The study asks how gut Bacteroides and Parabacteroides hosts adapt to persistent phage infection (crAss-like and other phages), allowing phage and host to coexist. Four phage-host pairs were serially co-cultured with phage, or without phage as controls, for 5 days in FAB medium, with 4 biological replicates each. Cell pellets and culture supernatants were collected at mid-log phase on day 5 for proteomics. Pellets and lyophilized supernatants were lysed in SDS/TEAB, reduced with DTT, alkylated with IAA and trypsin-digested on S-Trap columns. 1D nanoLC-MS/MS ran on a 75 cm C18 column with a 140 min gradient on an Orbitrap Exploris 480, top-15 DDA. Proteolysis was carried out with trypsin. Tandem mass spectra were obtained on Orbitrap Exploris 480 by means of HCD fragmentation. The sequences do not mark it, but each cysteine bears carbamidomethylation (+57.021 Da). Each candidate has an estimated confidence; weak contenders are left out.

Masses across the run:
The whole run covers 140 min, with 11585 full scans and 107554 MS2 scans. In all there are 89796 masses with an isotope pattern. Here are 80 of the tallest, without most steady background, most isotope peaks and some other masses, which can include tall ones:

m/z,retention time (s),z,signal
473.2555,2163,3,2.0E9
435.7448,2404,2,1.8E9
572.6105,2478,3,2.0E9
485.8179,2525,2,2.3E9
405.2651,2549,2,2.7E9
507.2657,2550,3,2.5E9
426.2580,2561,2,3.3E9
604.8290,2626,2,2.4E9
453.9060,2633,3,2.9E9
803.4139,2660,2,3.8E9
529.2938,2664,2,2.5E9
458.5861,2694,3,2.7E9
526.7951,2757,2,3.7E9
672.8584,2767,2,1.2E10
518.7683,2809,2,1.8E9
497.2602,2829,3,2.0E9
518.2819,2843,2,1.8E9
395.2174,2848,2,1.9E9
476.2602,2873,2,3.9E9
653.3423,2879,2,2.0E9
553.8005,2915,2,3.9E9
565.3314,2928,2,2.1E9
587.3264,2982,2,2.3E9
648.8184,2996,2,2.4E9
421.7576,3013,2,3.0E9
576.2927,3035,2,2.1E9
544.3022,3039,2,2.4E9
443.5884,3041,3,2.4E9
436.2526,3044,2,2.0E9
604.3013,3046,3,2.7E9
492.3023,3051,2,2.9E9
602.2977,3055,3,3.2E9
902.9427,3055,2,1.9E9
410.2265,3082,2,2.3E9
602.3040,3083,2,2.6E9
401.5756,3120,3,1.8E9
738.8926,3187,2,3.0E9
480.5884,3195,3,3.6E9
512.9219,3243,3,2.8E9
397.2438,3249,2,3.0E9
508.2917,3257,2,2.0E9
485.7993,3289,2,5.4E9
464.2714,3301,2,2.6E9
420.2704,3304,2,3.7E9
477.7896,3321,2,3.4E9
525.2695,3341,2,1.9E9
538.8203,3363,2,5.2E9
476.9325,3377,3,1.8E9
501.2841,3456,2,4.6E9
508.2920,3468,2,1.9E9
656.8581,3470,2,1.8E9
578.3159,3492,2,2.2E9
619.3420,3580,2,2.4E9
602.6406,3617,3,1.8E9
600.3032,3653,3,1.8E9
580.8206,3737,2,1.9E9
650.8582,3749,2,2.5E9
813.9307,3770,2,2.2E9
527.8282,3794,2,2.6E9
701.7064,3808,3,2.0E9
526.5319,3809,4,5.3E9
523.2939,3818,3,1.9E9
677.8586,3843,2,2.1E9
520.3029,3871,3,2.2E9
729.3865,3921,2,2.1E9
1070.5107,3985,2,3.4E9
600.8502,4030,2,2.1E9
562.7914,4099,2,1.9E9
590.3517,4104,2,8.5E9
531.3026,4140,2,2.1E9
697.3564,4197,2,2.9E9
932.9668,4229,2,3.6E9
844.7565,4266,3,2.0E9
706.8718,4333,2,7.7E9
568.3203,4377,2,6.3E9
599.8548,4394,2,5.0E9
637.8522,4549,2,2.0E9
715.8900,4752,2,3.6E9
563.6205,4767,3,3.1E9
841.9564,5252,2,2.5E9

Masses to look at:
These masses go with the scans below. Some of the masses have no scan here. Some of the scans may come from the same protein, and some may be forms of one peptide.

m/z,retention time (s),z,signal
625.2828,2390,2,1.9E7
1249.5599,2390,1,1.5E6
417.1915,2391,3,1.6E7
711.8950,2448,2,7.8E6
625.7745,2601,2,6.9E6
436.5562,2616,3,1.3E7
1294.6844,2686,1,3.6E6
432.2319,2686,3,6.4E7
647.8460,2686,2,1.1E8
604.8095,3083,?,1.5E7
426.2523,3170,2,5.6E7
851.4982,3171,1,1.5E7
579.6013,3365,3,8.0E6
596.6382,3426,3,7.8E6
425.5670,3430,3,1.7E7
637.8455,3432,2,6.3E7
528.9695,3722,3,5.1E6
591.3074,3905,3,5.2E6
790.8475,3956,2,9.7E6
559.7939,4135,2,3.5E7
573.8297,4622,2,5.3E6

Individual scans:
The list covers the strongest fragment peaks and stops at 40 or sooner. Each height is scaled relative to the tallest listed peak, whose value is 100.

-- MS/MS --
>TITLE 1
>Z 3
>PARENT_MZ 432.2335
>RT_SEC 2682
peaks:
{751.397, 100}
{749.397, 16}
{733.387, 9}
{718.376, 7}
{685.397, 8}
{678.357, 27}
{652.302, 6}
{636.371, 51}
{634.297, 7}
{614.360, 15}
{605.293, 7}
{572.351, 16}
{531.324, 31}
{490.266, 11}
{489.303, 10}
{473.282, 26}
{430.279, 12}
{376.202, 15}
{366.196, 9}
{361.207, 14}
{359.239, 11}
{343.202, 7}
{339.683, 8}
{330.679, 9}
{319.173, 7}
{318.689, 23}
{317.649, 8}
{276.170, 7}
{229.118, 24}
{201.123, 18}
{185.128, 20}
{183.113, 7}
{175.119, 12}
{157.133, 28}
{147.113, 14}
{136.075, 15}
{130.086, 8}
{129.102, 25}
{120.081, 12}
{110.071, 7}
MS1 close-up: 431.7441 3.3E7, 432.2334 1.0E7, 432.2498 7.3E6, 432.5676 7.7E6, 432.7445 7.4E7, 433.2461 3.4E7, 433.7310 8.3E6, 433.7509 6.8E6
Annotation: Imm-H at 110.071 | y_1 at 175.119 | b_6-H2O^2+ at 317.649 | y_3 at 359.239 | y_4 at 473.282 | y_5 at 572.351 | b_6-H2O at 634.297 | b_6 at 652.302
Call: HEIGQSAVNALR [90%]

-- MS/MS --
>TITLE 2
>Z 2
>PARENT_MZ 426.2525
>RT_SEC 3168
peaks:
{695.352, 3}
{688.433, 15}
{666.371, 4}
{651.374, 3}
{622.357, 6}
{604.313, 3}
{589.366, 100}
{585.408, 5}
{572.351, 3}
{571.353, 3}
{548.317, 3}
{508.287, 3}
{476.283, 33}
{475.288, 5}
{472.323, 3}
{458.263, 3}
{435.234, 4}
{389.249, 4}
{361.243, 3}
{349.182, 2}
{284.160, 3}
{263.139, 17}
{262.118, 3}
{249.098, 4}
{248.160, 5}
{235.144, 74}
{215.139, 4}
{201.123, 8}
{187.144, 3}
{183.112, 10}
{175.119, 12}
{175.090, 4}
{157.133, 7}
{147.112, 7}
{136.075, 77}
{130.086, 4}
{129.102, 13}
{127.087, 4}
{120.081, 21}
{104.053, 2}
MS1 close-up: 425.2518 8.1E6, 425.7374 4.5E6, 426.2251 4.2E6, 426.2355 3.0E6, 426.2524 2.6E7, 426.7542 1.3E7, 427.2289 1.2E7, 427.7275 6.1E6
Annotation: Imm-Y at 136.075 | y_1 at 175.119 | IS-H2O internal at 183.112 | TL-CO internal at 187.144 | IS internal at 201.123 | TL internal at 215.139 | a_2 at 235.144 | b_2 at 263.139 | y_3 at 389.249 | y_4 at 476.283 | y_5-H2O at 571.353 | y_5 at 589.366 | y_6 at 688.433
Call: YVISTLR [99%]

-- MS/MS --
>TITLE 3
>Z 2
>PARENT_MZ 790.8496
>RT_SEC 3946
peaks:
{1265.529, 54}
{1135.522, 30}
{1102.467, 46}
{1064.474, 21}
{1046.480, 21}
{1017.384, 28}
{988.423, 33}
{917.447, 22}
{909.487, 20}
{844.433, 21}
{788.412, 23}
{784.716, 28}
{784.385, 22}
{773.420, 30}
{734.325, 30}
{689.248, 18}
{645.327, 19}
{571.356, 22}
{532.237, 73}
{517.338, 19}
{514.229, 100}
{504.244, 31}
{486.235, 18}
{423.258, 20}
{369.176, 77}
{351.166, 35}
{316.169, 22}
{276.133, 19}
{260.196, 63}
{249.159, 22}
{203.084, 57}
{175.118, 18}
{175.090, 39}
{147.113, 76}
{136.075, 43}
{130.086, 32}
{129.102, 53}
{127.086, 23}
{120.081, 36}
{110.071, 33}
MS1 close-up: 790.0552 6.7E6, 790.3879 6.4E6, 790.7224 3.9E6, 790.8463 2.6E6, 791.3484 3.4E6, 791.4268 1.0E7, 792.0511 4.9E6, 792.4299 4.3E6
Annotation: Imm-F at 120.081 | y_1-H2O at 129.102 | y_1-NH3 at 130.086 | Imm-Y at 136.075 | y_1 at 147.113 | a_2 at 175.090 | b_2 at 203.084 | b_3 at 316.169 | y_8 at 988.423 | y_9 at 1102.467 | y_10 at 1265.529
Call: AMIYNGEEFYESK [90%]

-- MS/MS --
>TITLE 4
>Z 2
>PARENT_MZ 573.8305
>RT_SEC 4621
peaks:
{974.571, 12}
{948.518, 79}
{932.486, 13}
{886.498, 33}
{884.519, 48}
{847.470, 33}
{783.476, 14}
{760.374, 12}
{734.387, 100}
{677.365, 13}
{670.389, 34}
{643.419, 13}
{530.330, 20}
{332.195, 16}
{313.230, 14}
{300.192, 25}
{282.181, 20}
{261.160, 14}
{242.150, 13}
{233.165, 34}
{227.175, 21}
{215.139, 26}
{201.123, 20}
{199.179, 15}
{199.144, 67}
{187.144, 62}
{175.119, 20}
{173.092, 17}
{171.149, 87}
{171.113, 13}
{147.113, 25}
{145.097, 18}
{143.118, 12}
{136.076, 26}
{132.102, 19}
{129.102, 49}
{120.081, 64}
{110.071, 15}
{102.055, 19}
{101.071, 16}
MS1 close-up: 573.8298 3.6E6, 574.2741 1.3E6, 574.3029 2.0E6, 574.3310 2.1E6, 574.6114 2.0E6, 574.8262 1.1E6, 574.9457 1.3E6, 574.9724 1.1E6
Annotation: Imm-E at 102.055 | a_2 at 171.149 | y_1 at 175.119 | b_2 at 199.144 | b_3-H2O at 282.181 | b_3 at 300.192 | y_6-CH4SO at 670.389 | y_5 at 677.365 | y_6 at 734.387 | y_7-CH4SO at 783.476 | y_7 at 847.470 | y_8-CH4SO at 884.519 | y_8 at 948.518
Call: VVTLGEIM(ox)LR [99%]

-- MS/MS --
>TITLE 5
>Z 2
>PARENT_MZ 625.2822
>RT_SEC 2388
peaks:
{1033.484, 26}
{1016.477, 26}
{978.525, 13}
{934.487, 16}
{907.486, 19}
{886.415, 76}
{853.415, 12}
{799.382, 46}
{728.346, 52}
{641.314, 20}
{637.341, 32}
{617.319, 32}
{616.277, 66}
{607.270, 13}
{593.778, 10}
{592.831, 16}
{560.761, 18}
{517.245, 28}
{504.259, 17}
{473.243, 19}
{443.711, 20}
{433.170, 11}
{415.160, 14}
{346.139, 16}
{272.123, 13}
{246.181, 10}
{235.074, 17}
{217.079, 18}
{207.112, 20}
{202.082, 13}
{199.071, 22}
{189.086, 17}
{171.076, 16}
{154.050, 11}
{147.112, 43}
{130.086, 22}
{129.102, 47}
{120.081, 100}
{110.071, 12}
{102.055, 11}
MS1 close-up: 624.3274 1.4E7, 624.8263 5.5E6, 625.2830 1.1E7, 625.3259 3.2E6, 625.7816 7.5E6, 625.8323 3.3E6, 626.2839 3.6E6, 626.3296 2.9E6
Annotation: a_1 at 102.055 | Imm-H at 110.071 | Imm-F at 120.081 | y_1-H2O at 129.102 | y_1-NH3 at 130.086 | y_1 at 147.112 | a_2 at 189.086 | b_2-H2O at 199.071 | b_2 at 217.079 | b_3-H2O at 346.139 | b_4-H2O at 433.170 | y_8^2+ at 443.711 | y_4 at 504.259 | y_9^2+ at 517.245 | y_10^2+ at 560.761 | precursor-H2O^2+ at 616.277 | y_5 at 641.314 | y_6 at 728.346 | y_7 at 799.382 | y_8 at 886.415 | y_9 at 1033.484
Call: ESFSASHNGWK [99%]

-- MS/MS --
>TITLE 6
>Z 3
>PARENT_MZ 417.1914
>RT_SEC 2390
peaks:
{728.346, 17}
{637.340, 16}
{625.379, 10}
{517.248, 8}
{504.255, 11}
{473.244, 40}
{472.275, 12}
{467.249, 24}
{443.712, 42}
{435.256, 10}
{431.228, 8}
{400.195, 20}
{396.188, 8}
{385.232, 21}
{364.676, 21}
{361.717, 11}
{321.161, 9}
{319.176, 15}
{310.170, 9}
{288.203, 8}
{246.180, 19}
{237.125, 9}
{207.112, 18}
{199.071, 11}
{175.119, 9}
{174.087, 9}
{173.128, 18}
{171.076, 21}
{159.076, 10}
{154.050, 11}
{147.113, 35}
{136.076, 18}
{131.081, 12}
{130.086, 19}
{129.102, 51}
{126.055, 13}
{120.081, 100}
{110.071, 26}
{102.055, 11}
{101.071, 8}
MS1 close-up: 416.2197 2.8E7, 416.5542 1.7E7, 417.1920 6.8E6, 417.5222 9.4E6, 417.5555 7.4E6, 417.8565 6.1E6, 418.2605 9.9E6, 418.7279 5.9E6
Same neutral mass as scan 5, in a different charge state and at about the same time. Recurring here: that scan's y_1, y_4, y_6, y_8^2+ and y_9^2+.
Annotation: a_1 at 102.055 | Imm-H at 110.071 | Imm-F at 120.081 | y_1-H2O at 129.102 | y_1-NH3 at 130.086 | SA-CO internal at 131.081 | y_1 at 147.113 | SA internal at 159.076 | b_2-H2O at 199.071 | y_5^2+ at 321.161 | y_6^2+ at 364.676 | y_7^2+ at 400.195 | y_8^2+ at 443.712 | y_4 at 504.255 | y_9^2+ at 517.248 | y_6 at 728.346
Call: ESFSASHNGWK [99%]

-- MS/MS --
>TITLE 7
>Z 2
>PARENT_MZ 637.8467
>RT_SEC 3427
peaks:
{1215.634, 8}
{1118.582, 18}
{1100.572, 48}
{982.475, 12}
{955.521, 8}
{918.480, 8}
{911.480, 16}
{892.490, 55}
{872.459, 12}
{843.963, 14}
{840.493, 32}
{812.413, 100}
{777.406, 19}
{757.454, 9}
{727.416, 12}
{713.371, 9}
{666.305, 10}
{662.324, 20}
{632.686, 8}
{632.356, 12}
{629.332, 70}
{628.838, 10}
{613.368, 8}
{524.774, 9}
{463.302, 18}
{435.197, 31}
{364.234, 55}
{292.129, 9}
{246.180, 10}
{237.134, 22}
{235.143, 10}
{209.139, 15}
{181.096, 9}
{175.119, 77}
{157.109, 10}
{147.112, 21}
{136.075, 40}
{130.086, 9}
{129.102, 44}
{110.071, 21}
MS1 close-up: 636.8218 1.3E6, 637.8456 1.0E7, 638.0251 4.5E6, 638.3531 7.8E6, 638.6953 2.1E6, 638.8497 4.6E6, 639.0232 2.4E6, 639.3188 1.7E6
Annotation: Imm-Y at 136.075 | y_1-H2O at 157.109 | y_1 at 175.119 | b_3 at 435.197 | y_5 at 613.368 | precursor-H2O^2+ at 628.838 | precursor-NH3^2+ at 629.332 | b_5 at 662.324 | y_7 at 840.493 | b_7 at 872.459 | y_8 at 955.521 | b_9 at 1100.572 | y_9 at 1118.582
Call: RYDINPIIDR [99%]
Probably mixed in: LIHVPGPDAIDK, 2+, precursor 637.86. Ions: y_1 at 147.112 | b_3 at 364.234 | b_4 at 463.302 | y_8 at 812.413 | y_9 at 911.480

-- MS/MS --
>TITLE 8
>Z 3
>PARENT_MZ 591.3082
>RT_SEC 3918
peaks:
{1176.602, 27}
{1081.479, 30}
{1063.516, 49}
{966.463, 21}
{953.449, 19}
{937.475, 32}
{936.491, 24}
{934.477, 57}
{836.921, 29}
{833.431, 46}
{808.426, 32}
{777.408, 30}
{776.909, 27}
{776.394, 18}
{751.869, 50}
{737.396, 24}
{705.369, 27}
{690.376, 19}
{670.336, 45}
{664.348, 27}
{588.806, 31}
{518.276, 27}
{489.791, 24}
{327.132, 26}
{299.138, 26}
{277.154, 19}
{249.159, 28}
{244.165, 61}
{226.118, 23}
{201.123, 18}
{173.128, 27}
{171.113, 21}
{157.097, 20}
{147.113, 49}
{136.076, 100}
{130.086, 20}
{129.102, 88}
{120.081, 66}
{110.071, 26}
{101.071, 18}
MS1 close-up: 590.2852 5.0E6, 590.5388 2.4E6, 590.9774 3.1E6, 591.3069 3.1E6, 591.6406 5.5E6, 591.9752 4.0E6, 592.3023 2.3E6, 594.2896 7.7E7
Annotation: a_2 at 129.102 | y_1-NH3 at 130.086 | Imm-Y at 136.076 | y_1 at 147.113 | b_2 at 157.097 | GI internal at 171.113 | IY-CO internal at 249.159 | IY internal at 277.154 | YY-CO internal at 299.138 | YY internal at 327.132 | y_11^2+ at 588.806 | y_12^2+ at 670.336 | y_6 at 705.369 | y_13^2+ at 751.869 | y_8 at 833.431 | y_15^2+ at 836.921 | y_9 at 934.477 | y_10 at 1063.516 | y_11 at 1176.602
Call: VGIYYLETGASMRPSK [99%]

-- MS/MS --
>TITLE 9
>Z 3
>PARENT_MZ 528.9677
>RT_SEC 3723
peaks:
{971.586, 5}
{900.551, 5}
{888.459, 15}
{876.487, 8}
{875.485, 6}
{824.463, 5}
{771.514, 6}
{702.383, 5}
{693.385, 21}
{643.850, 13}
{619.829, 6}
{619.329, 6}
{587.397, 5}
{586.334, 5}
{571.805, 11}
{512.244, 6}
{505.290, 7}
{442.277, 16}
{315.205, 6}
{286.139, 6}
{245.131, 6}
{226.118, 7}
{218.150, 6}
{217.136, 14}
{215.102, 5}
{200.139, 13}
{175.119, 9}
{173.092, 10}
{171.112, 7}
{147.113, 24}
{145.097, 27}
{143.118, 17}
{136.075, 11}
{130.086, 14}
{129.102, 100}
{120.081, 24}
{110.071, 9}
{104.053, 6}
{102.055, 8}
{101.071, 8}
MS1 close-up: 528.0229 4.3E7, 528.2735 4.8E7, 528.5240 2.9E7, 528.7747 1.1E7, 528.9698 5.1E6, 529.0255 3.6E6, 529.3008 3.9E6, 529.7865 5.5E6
Annotation: Imm-Q at 101.071 | Imm-E at 102.055 | y_1-H2O at 129.102 | y_1-NH3 at 130.086 | y_1 at 147.113 | y_11^2+ at 586.334 | y_7 at 771.514 | y_8 at 900.551 | y_9 at 971.586
Call: TLAQAEAEAKAIQLK [90%]

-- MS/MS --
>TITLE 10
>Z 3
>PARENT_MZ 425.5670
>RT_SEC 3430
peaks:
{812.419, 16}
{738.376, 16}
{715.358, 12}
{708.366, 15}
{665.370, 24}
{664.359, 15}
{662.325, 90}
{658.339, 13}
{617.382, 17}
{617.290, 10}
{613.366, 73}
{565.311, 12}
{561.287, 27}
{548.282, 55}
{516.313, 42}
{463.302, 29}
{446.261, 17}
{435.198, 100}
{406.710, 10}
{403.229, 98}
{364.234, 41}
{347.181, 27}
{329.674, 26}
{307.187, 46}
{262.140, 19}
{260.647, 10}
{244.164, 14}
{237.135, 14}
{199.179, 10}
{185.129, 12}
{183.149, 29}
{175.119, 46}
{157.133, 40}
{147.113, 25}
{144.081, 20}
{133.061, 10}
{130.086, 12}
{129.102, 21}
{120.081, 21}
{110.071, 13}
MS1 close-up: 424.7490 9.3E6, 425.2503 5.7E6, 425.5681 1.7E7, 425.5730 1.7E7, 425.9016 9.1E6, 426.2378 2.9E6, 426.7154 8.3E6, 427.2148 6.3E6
Same neutral mass as scan 7, in a different charge state and at about the same time. Recurring here: scan 7's b_3, b_5, y_1 and y_5.
Annotation: y_1 at 175.119 | y_5^2+ at 307.187 | y_3 at 403.229 | b_3 at 435.198 | y_4 at 516.313 | b_4 at 548.282 | y_5 at 613.366 | b_5 at 662.325
Call: RYDINPIIDR [99%]
Probably mixed in: LIHVPGPDAIDK, 3+, precursor 425.57. Ions: y_1 at 147.113 | y_2 at 262.140 | b_3 at 364.234 | y_4 at 446.261 | b_4 at 463.302 | y_5 at 561.287 | y_6 at 658.339 | y_7 at 715.358 | y_8 at 812.419

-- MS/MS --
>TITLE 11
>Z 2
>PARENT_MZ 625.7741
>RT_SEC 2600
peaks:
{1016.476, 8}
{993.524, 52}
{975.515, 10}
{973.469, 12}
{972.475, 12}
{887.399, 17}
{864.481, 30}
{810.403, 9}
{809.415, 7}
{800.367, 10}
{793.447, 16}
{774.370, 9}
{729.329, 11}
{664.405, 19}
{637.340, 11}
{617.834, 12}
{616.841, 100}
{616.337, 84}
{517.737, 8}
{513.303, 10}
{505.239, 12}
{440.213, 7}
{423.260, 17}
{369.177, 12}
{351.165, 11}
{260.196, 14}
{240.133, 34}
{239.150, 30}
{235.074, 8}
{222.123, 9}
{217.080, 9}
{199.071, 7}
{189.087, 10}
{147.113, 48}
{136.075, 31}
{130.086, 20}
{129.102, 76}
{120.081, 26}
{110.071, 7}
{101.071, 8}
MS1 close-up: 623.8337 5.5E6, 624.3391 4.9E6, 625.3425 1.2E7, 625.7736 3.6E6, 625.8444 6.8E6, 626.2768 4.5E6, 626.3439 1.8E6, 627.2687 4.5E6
Relative to scan 6, this peptide measures about 0.98 Da heavier. Recurring here: that scan's y_1. Shifted by that mass, divided by the ion's charge: scan 6's y_4 to 505.239, y_6 to 729.329, y_9^2+ to 517.737.
Annotation: Imm-H at 110.071 | Imm-F at 120.081 | y_1-H2O at 129.102 | y_1-NH3 at 130.086 | y_1 at 147.113 | a_2 at 189.087 | b_2-H2O at 199.071 | b_2 at 217.080 | y_4 at 505.239 | y_9^2+ at 517.737 | y_6 at 729.329 | y_7 at 800.367 | y_8 at 887.399
Call: ESFSASHN(deam)GWK [95%]

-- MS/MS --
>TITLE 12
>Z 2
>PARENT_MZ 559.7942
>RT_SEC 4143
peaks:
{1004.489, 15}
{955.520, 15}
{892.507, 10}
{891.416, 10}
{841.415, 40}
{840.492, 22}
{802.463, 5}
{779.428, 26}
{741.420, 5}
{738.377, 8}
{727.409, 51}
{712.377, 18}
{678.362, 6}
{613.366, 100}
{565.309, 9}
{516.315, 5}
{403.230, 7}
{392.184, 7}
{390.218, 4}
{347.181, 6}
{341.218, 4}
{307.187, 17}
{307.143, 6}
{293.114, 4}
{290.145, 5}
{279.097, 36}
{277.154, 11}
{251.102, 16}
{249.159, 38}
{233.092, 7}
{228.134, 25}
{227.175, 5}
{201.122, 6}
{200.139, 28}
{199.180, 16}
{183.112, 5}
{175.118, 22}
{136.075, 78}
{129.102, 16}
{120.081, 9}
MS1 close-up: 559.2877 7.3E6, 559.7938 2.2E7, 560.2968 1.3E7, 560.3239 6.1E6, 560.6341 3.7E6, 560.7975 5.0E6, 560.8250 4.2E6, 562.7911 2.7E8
Relative to scan 7, the neutral mass is about 156.11 Da lighter. Shared peaks include scan 7's y_1, y_5, y_7 and y_8. Shifted by that mass: that scan's b_3 to 279.097 (b_2 here).
Annotation: Imm-Y at 136.075 | y_1 at 175.118 | II-CO internal at 199.180 | IN-CO internal at 200.139 | II internal at 227.175 | IN internal at 228.134 | a_2 at 251.102 | b_2 at 279.097 | y_2 at 290.145 | y_5^2+ at 307.187 | b_3 at 392.184 | y_3 at 403.230 | y_4 at 516.315 | y_5 at 613.366 | y_6 at 727.409 | y_7 at 840.492 | y_8 at 955.520
Call: YDINPIIDR [99%]

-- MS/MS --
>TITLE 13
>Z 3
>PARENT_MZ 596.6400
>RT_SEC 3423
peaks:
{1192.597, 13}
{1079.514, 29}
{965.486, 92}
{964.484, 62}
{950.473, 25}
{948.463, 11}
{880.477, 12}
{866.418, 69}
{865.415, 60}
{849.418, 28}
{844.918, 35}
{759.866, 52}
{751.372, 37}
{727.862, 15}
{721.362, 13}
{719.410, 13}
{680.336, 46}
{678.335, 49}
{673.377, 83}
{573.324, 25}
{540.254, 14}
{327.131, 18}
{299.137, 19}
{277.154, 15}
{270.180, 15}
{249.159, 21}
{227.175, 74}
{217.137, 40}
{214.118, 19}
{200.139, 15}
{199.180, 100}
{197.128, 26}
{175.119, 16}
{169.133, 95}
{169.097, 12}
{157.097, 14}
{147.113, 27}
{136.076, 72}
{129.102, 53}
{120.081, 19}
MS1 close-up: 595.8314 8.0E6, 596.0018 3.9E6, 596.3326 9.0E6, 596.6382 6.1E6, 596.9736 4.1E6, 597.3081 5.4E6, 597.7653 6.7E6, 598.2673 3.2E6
Relative to scan 8, this peptide measures about 16.00 Da heavier. Recurring here: that scan's b_2 and y_1. Shifted by that mass: scan 8's y_6 to 721.362, y_8 to 849.418, y_9 to 950.473, y_10 to 1079.514, y_11 to 1192.597.
Annotation: a_2 at 129.102 | Imm-Y at 136.076 | y_1 at 147.113 | b_2 at 157.097 | b_3 at 270.180 | y_10^2+ at 540.254 | y_12^2+ at 678.335 | y_6 at 721.362 | y_13-CH4SO^2+ at 727.862 | y_13^2+ at 759.866 | y_15^2+ at 844.918 | y_8 at 849.418 | y_9 at 950.473 | y_10 at 1079.514 | y_11 at 1192.597
Call: VGIYYLETGASM(ox)RPSK [99%]
Probably mixed in: LIVNAGGEYVR, 2+, precursor 595.83. Ions: y_1 at 175.119 | b_2 at 227.175 | y_6 at 680.336 | y_7 at 751.372 | y_8 at 865.415 | y_9 at 964.484

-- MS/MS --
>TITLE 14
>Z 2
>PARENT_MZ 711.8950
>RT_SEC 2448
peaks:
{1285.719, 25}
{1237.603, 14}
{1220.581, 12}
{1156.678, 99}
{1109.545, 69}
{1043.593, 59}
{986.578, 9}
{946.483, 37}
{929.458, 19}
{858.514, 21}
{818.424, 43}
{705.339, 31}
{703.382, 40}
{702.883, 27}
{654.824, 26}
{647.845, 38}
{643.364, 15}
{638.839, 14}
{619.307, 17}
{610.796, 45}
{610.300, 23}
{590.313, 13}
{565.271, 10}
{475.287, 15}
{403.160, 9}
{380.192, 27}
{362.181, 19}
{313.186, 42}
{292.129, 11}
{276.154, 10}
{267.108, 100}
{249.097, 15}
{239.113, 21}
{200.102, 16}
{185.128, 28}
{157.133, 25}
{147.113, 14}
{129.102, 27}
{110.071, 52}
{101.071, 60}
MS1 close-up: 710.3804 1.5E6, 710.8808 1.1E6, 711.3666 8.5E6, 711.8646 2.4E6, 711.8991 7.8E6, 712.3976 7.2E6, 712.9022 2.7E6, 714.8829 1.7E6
Annotation: Imm-Q at 101.071 | Imm-H at 110.071 | y_1-H2O at 129.102 | y_1 at 147.113 | a_2 at 239.113 | b_2-H2O at 249.097 | b_2 at 267.108 | b_3 at 380.192 | b_5 at 565.271 | b_12^2+ at 638.839 | y_12^2+ at 643.364 | precursor-H2O^2+ at 702.883 | precursor-NH3^2+ at 703.382 | y_8 at 858.514 | y_9 at 986.578 | y_10 at 1043.593 | y_11 at 1156.678 | y_12 at 1285.719
Call: HEIGQSAVNALRK [99%]
Probably mixed in: IAQYQLDDAKEK, 2+, precursor 711.37. Ions: b_2 at 185.128 | y_2 at 276.154 | b_3 at 313.186 | y_4 at 475.287 | y_5 at 590.313 | y_6 at 705.339 | y_7 at 818.424 | y_8 at 946.483 | y_9 at 1109.545 | y_10 at 1237.603

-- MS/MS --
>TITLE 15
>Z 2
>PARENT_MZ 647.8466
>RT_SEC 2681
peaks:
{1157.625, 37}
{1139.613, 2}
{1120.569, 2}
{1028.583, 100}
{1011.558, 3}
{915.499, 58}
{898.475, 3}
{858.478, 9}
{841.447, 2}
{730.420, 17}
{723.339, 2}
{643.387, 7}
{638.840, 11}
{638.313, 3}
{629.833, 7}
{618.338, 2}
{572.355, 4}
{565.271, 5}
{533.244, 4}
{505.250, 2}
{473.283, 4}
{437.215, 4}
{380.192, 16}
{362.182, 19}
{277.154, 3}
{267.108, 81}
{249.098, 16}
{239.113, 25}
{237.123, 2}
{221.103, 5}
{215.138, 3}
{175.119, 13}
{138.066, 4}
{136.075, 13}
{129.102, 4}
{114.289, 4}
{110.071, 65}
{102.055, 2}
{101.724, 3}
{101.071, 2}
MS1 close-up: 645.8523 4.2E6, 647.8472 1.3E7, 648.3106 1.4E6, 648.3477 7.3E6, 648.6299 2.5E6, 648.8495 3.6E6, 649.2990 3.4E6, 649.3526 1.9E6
Same neutral mass as scan 1, at another charge and at about the same time. The peaks in common include scan 1's y_1, y_4 and y_5.
Annotation: Imm-Q at 101.071 | Imm-E at 102.055 | Imm-H at 110.071 | y_1 at 175.119 | a_2 at 239.113 | b_2-H2O at 249.098 | b_2 at 267.108 | b_3 at 380.192 | b_4 at 437.215 | y_4 at 473.283 | b_5 at 565.271 | y_5 at 572.355 | precursor-H2O^2+ at 638.840 | y_6 at 643.387 | b_7 at 723.339 | y_7 at 730.420 | y_8-NH3 at 841.447 | y_8 at 858.478 | y_9-NH3 at 898.475 | y_9 at 915.499 | y_10-NH3 at 1011.558 | y_10 at 1028.583 | b_11 at 1120.569 | y_11-H2O at 1139.613 | y_11 at 1157.625
Call: HEIGQSAVNALR [99%]

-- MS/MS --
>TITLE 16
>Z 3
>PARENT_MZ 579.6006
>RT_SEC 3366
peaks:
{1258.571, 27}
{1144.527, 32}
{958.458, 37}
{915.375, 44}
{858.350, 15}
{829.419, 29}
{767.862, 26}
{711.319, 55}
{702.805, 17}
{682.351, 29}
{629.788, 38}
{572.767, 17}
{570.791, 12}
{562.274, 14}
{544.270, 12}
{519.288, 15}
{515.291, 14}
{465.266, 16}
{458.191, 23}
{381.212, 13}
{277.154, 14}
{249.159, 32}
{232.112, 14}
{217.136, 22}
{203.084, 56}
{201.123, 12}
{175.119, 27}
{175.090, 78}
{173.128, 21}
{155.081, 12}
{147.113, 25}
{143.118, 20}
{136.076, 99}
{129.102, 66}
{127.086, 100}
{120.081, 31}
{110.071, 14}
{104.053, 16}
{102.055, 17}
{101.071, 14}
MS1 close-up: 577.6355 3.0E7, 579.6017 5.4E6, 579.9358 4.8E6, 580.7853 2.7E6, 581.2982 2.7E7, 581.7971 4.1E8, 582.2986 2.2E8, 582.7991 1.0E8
Relative to scan 3, the neutral mass is about 156.10 Da heavier. Recurring here: scan 3's b_2. Moved by the same mass: scan 3's y_8 to 1144.527 (y_9 here), y_9 to 1258.571 (y_10 here).
Annotation: Imm-E at 102.055 | Imm-M at 104.053 | Imm-F at 120.081 | Imm-Y at 136.076 | a_2 at 175.090 | y_1 at 175.119 | b_2 at 203.084 | IY-CO internal at 249.159 | IY internal at 277.154 | y_4 at 519.288 | y_9^2+ at 572.767 | y_10^2+ at 629.788 | y_5 at 682.351 | y_11-NH3^2+ at 702.805 | y_11^2+ at 711.319 | y_12^2+ at 767.862 | y_6 at 829.419 | y_7 at 958.458 | y_9 at 1144.527 | y_10 at 1258.571
Call: AMIYNGEEFYESKR [99%]

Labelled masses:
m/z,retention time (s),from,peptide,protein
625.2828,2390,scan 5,ESFSASHNGWK,Sugar kinase (A0A414L419)
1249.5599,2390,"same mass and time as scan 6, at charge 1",ESFSASHNGWK,Sugar kinase (A0A414L419)
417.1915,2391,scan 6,ESFSASHNGWK,Sugar kinase (A0A414L419)
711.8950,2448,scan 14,HEIGQSAVNALRK,Sugar kinase (A0A414L419)
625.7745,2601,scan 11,ESFSASHN(deam)GWK,Sugar kinase (A0A414L419)
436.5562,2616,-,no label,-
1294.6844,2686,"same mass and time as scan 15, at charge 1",HEIGQSAVNALR,Sugar kinase (A0A414L419)
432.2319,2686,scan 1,HEIGQSAVNALR,Sugar kinase (A0A414L419)
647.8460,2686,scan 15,HEIGQSAVNALR,Sugar kinase (A0A414L419)
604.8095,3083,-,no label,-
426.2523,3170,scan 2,YVISTLR,Sugar kinase (A0A414L419)
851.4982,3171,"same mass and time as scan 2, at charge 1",YVISTLR,Sugar kinase (A0A414L419)
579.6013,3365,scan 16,AMIYNGEEFYESKR,Sugar kinase (A0A414L419)
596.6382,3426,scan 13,VGIYYLETGASM(ox)RPSK,Sugar kinase (A0A414L419)
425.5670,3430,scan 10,RYDINPIIDR,Sugar kinase (A0A414L419)
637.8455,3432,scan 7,RYDINPIIDR,Sugar kinase (A0A414L419)
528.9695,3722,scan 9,TLAQAEAEAKAIQLK,a variant or close relative of Flotillin family protein (A0A414L938)
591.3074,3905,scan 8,VGIYYLETGASMRPSK,Sugar kinase (A0A414L419)
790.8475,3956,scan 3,AMIYNGEEFYESK,Sugar kinase (A0A414L419)
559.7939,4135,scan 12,YDINPIIDR,Sugar kinase (A0A414L419)
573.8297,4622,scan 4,VVTLGEIM(ox)LR,Sugar kinase (A0A414L419)

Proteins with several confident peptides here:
- Scans 1, 2, 3, 4, 5, 6, 7, 8, 10, 11, 12, 13, 14, 15 and 16: 10 peptides of Sugar kinase (DW712_18320, A0A414L419, Bacteroides intestinalis). These scans cover residues 5-14, 60-72, 87-102 and 237-277 of its 341 residues.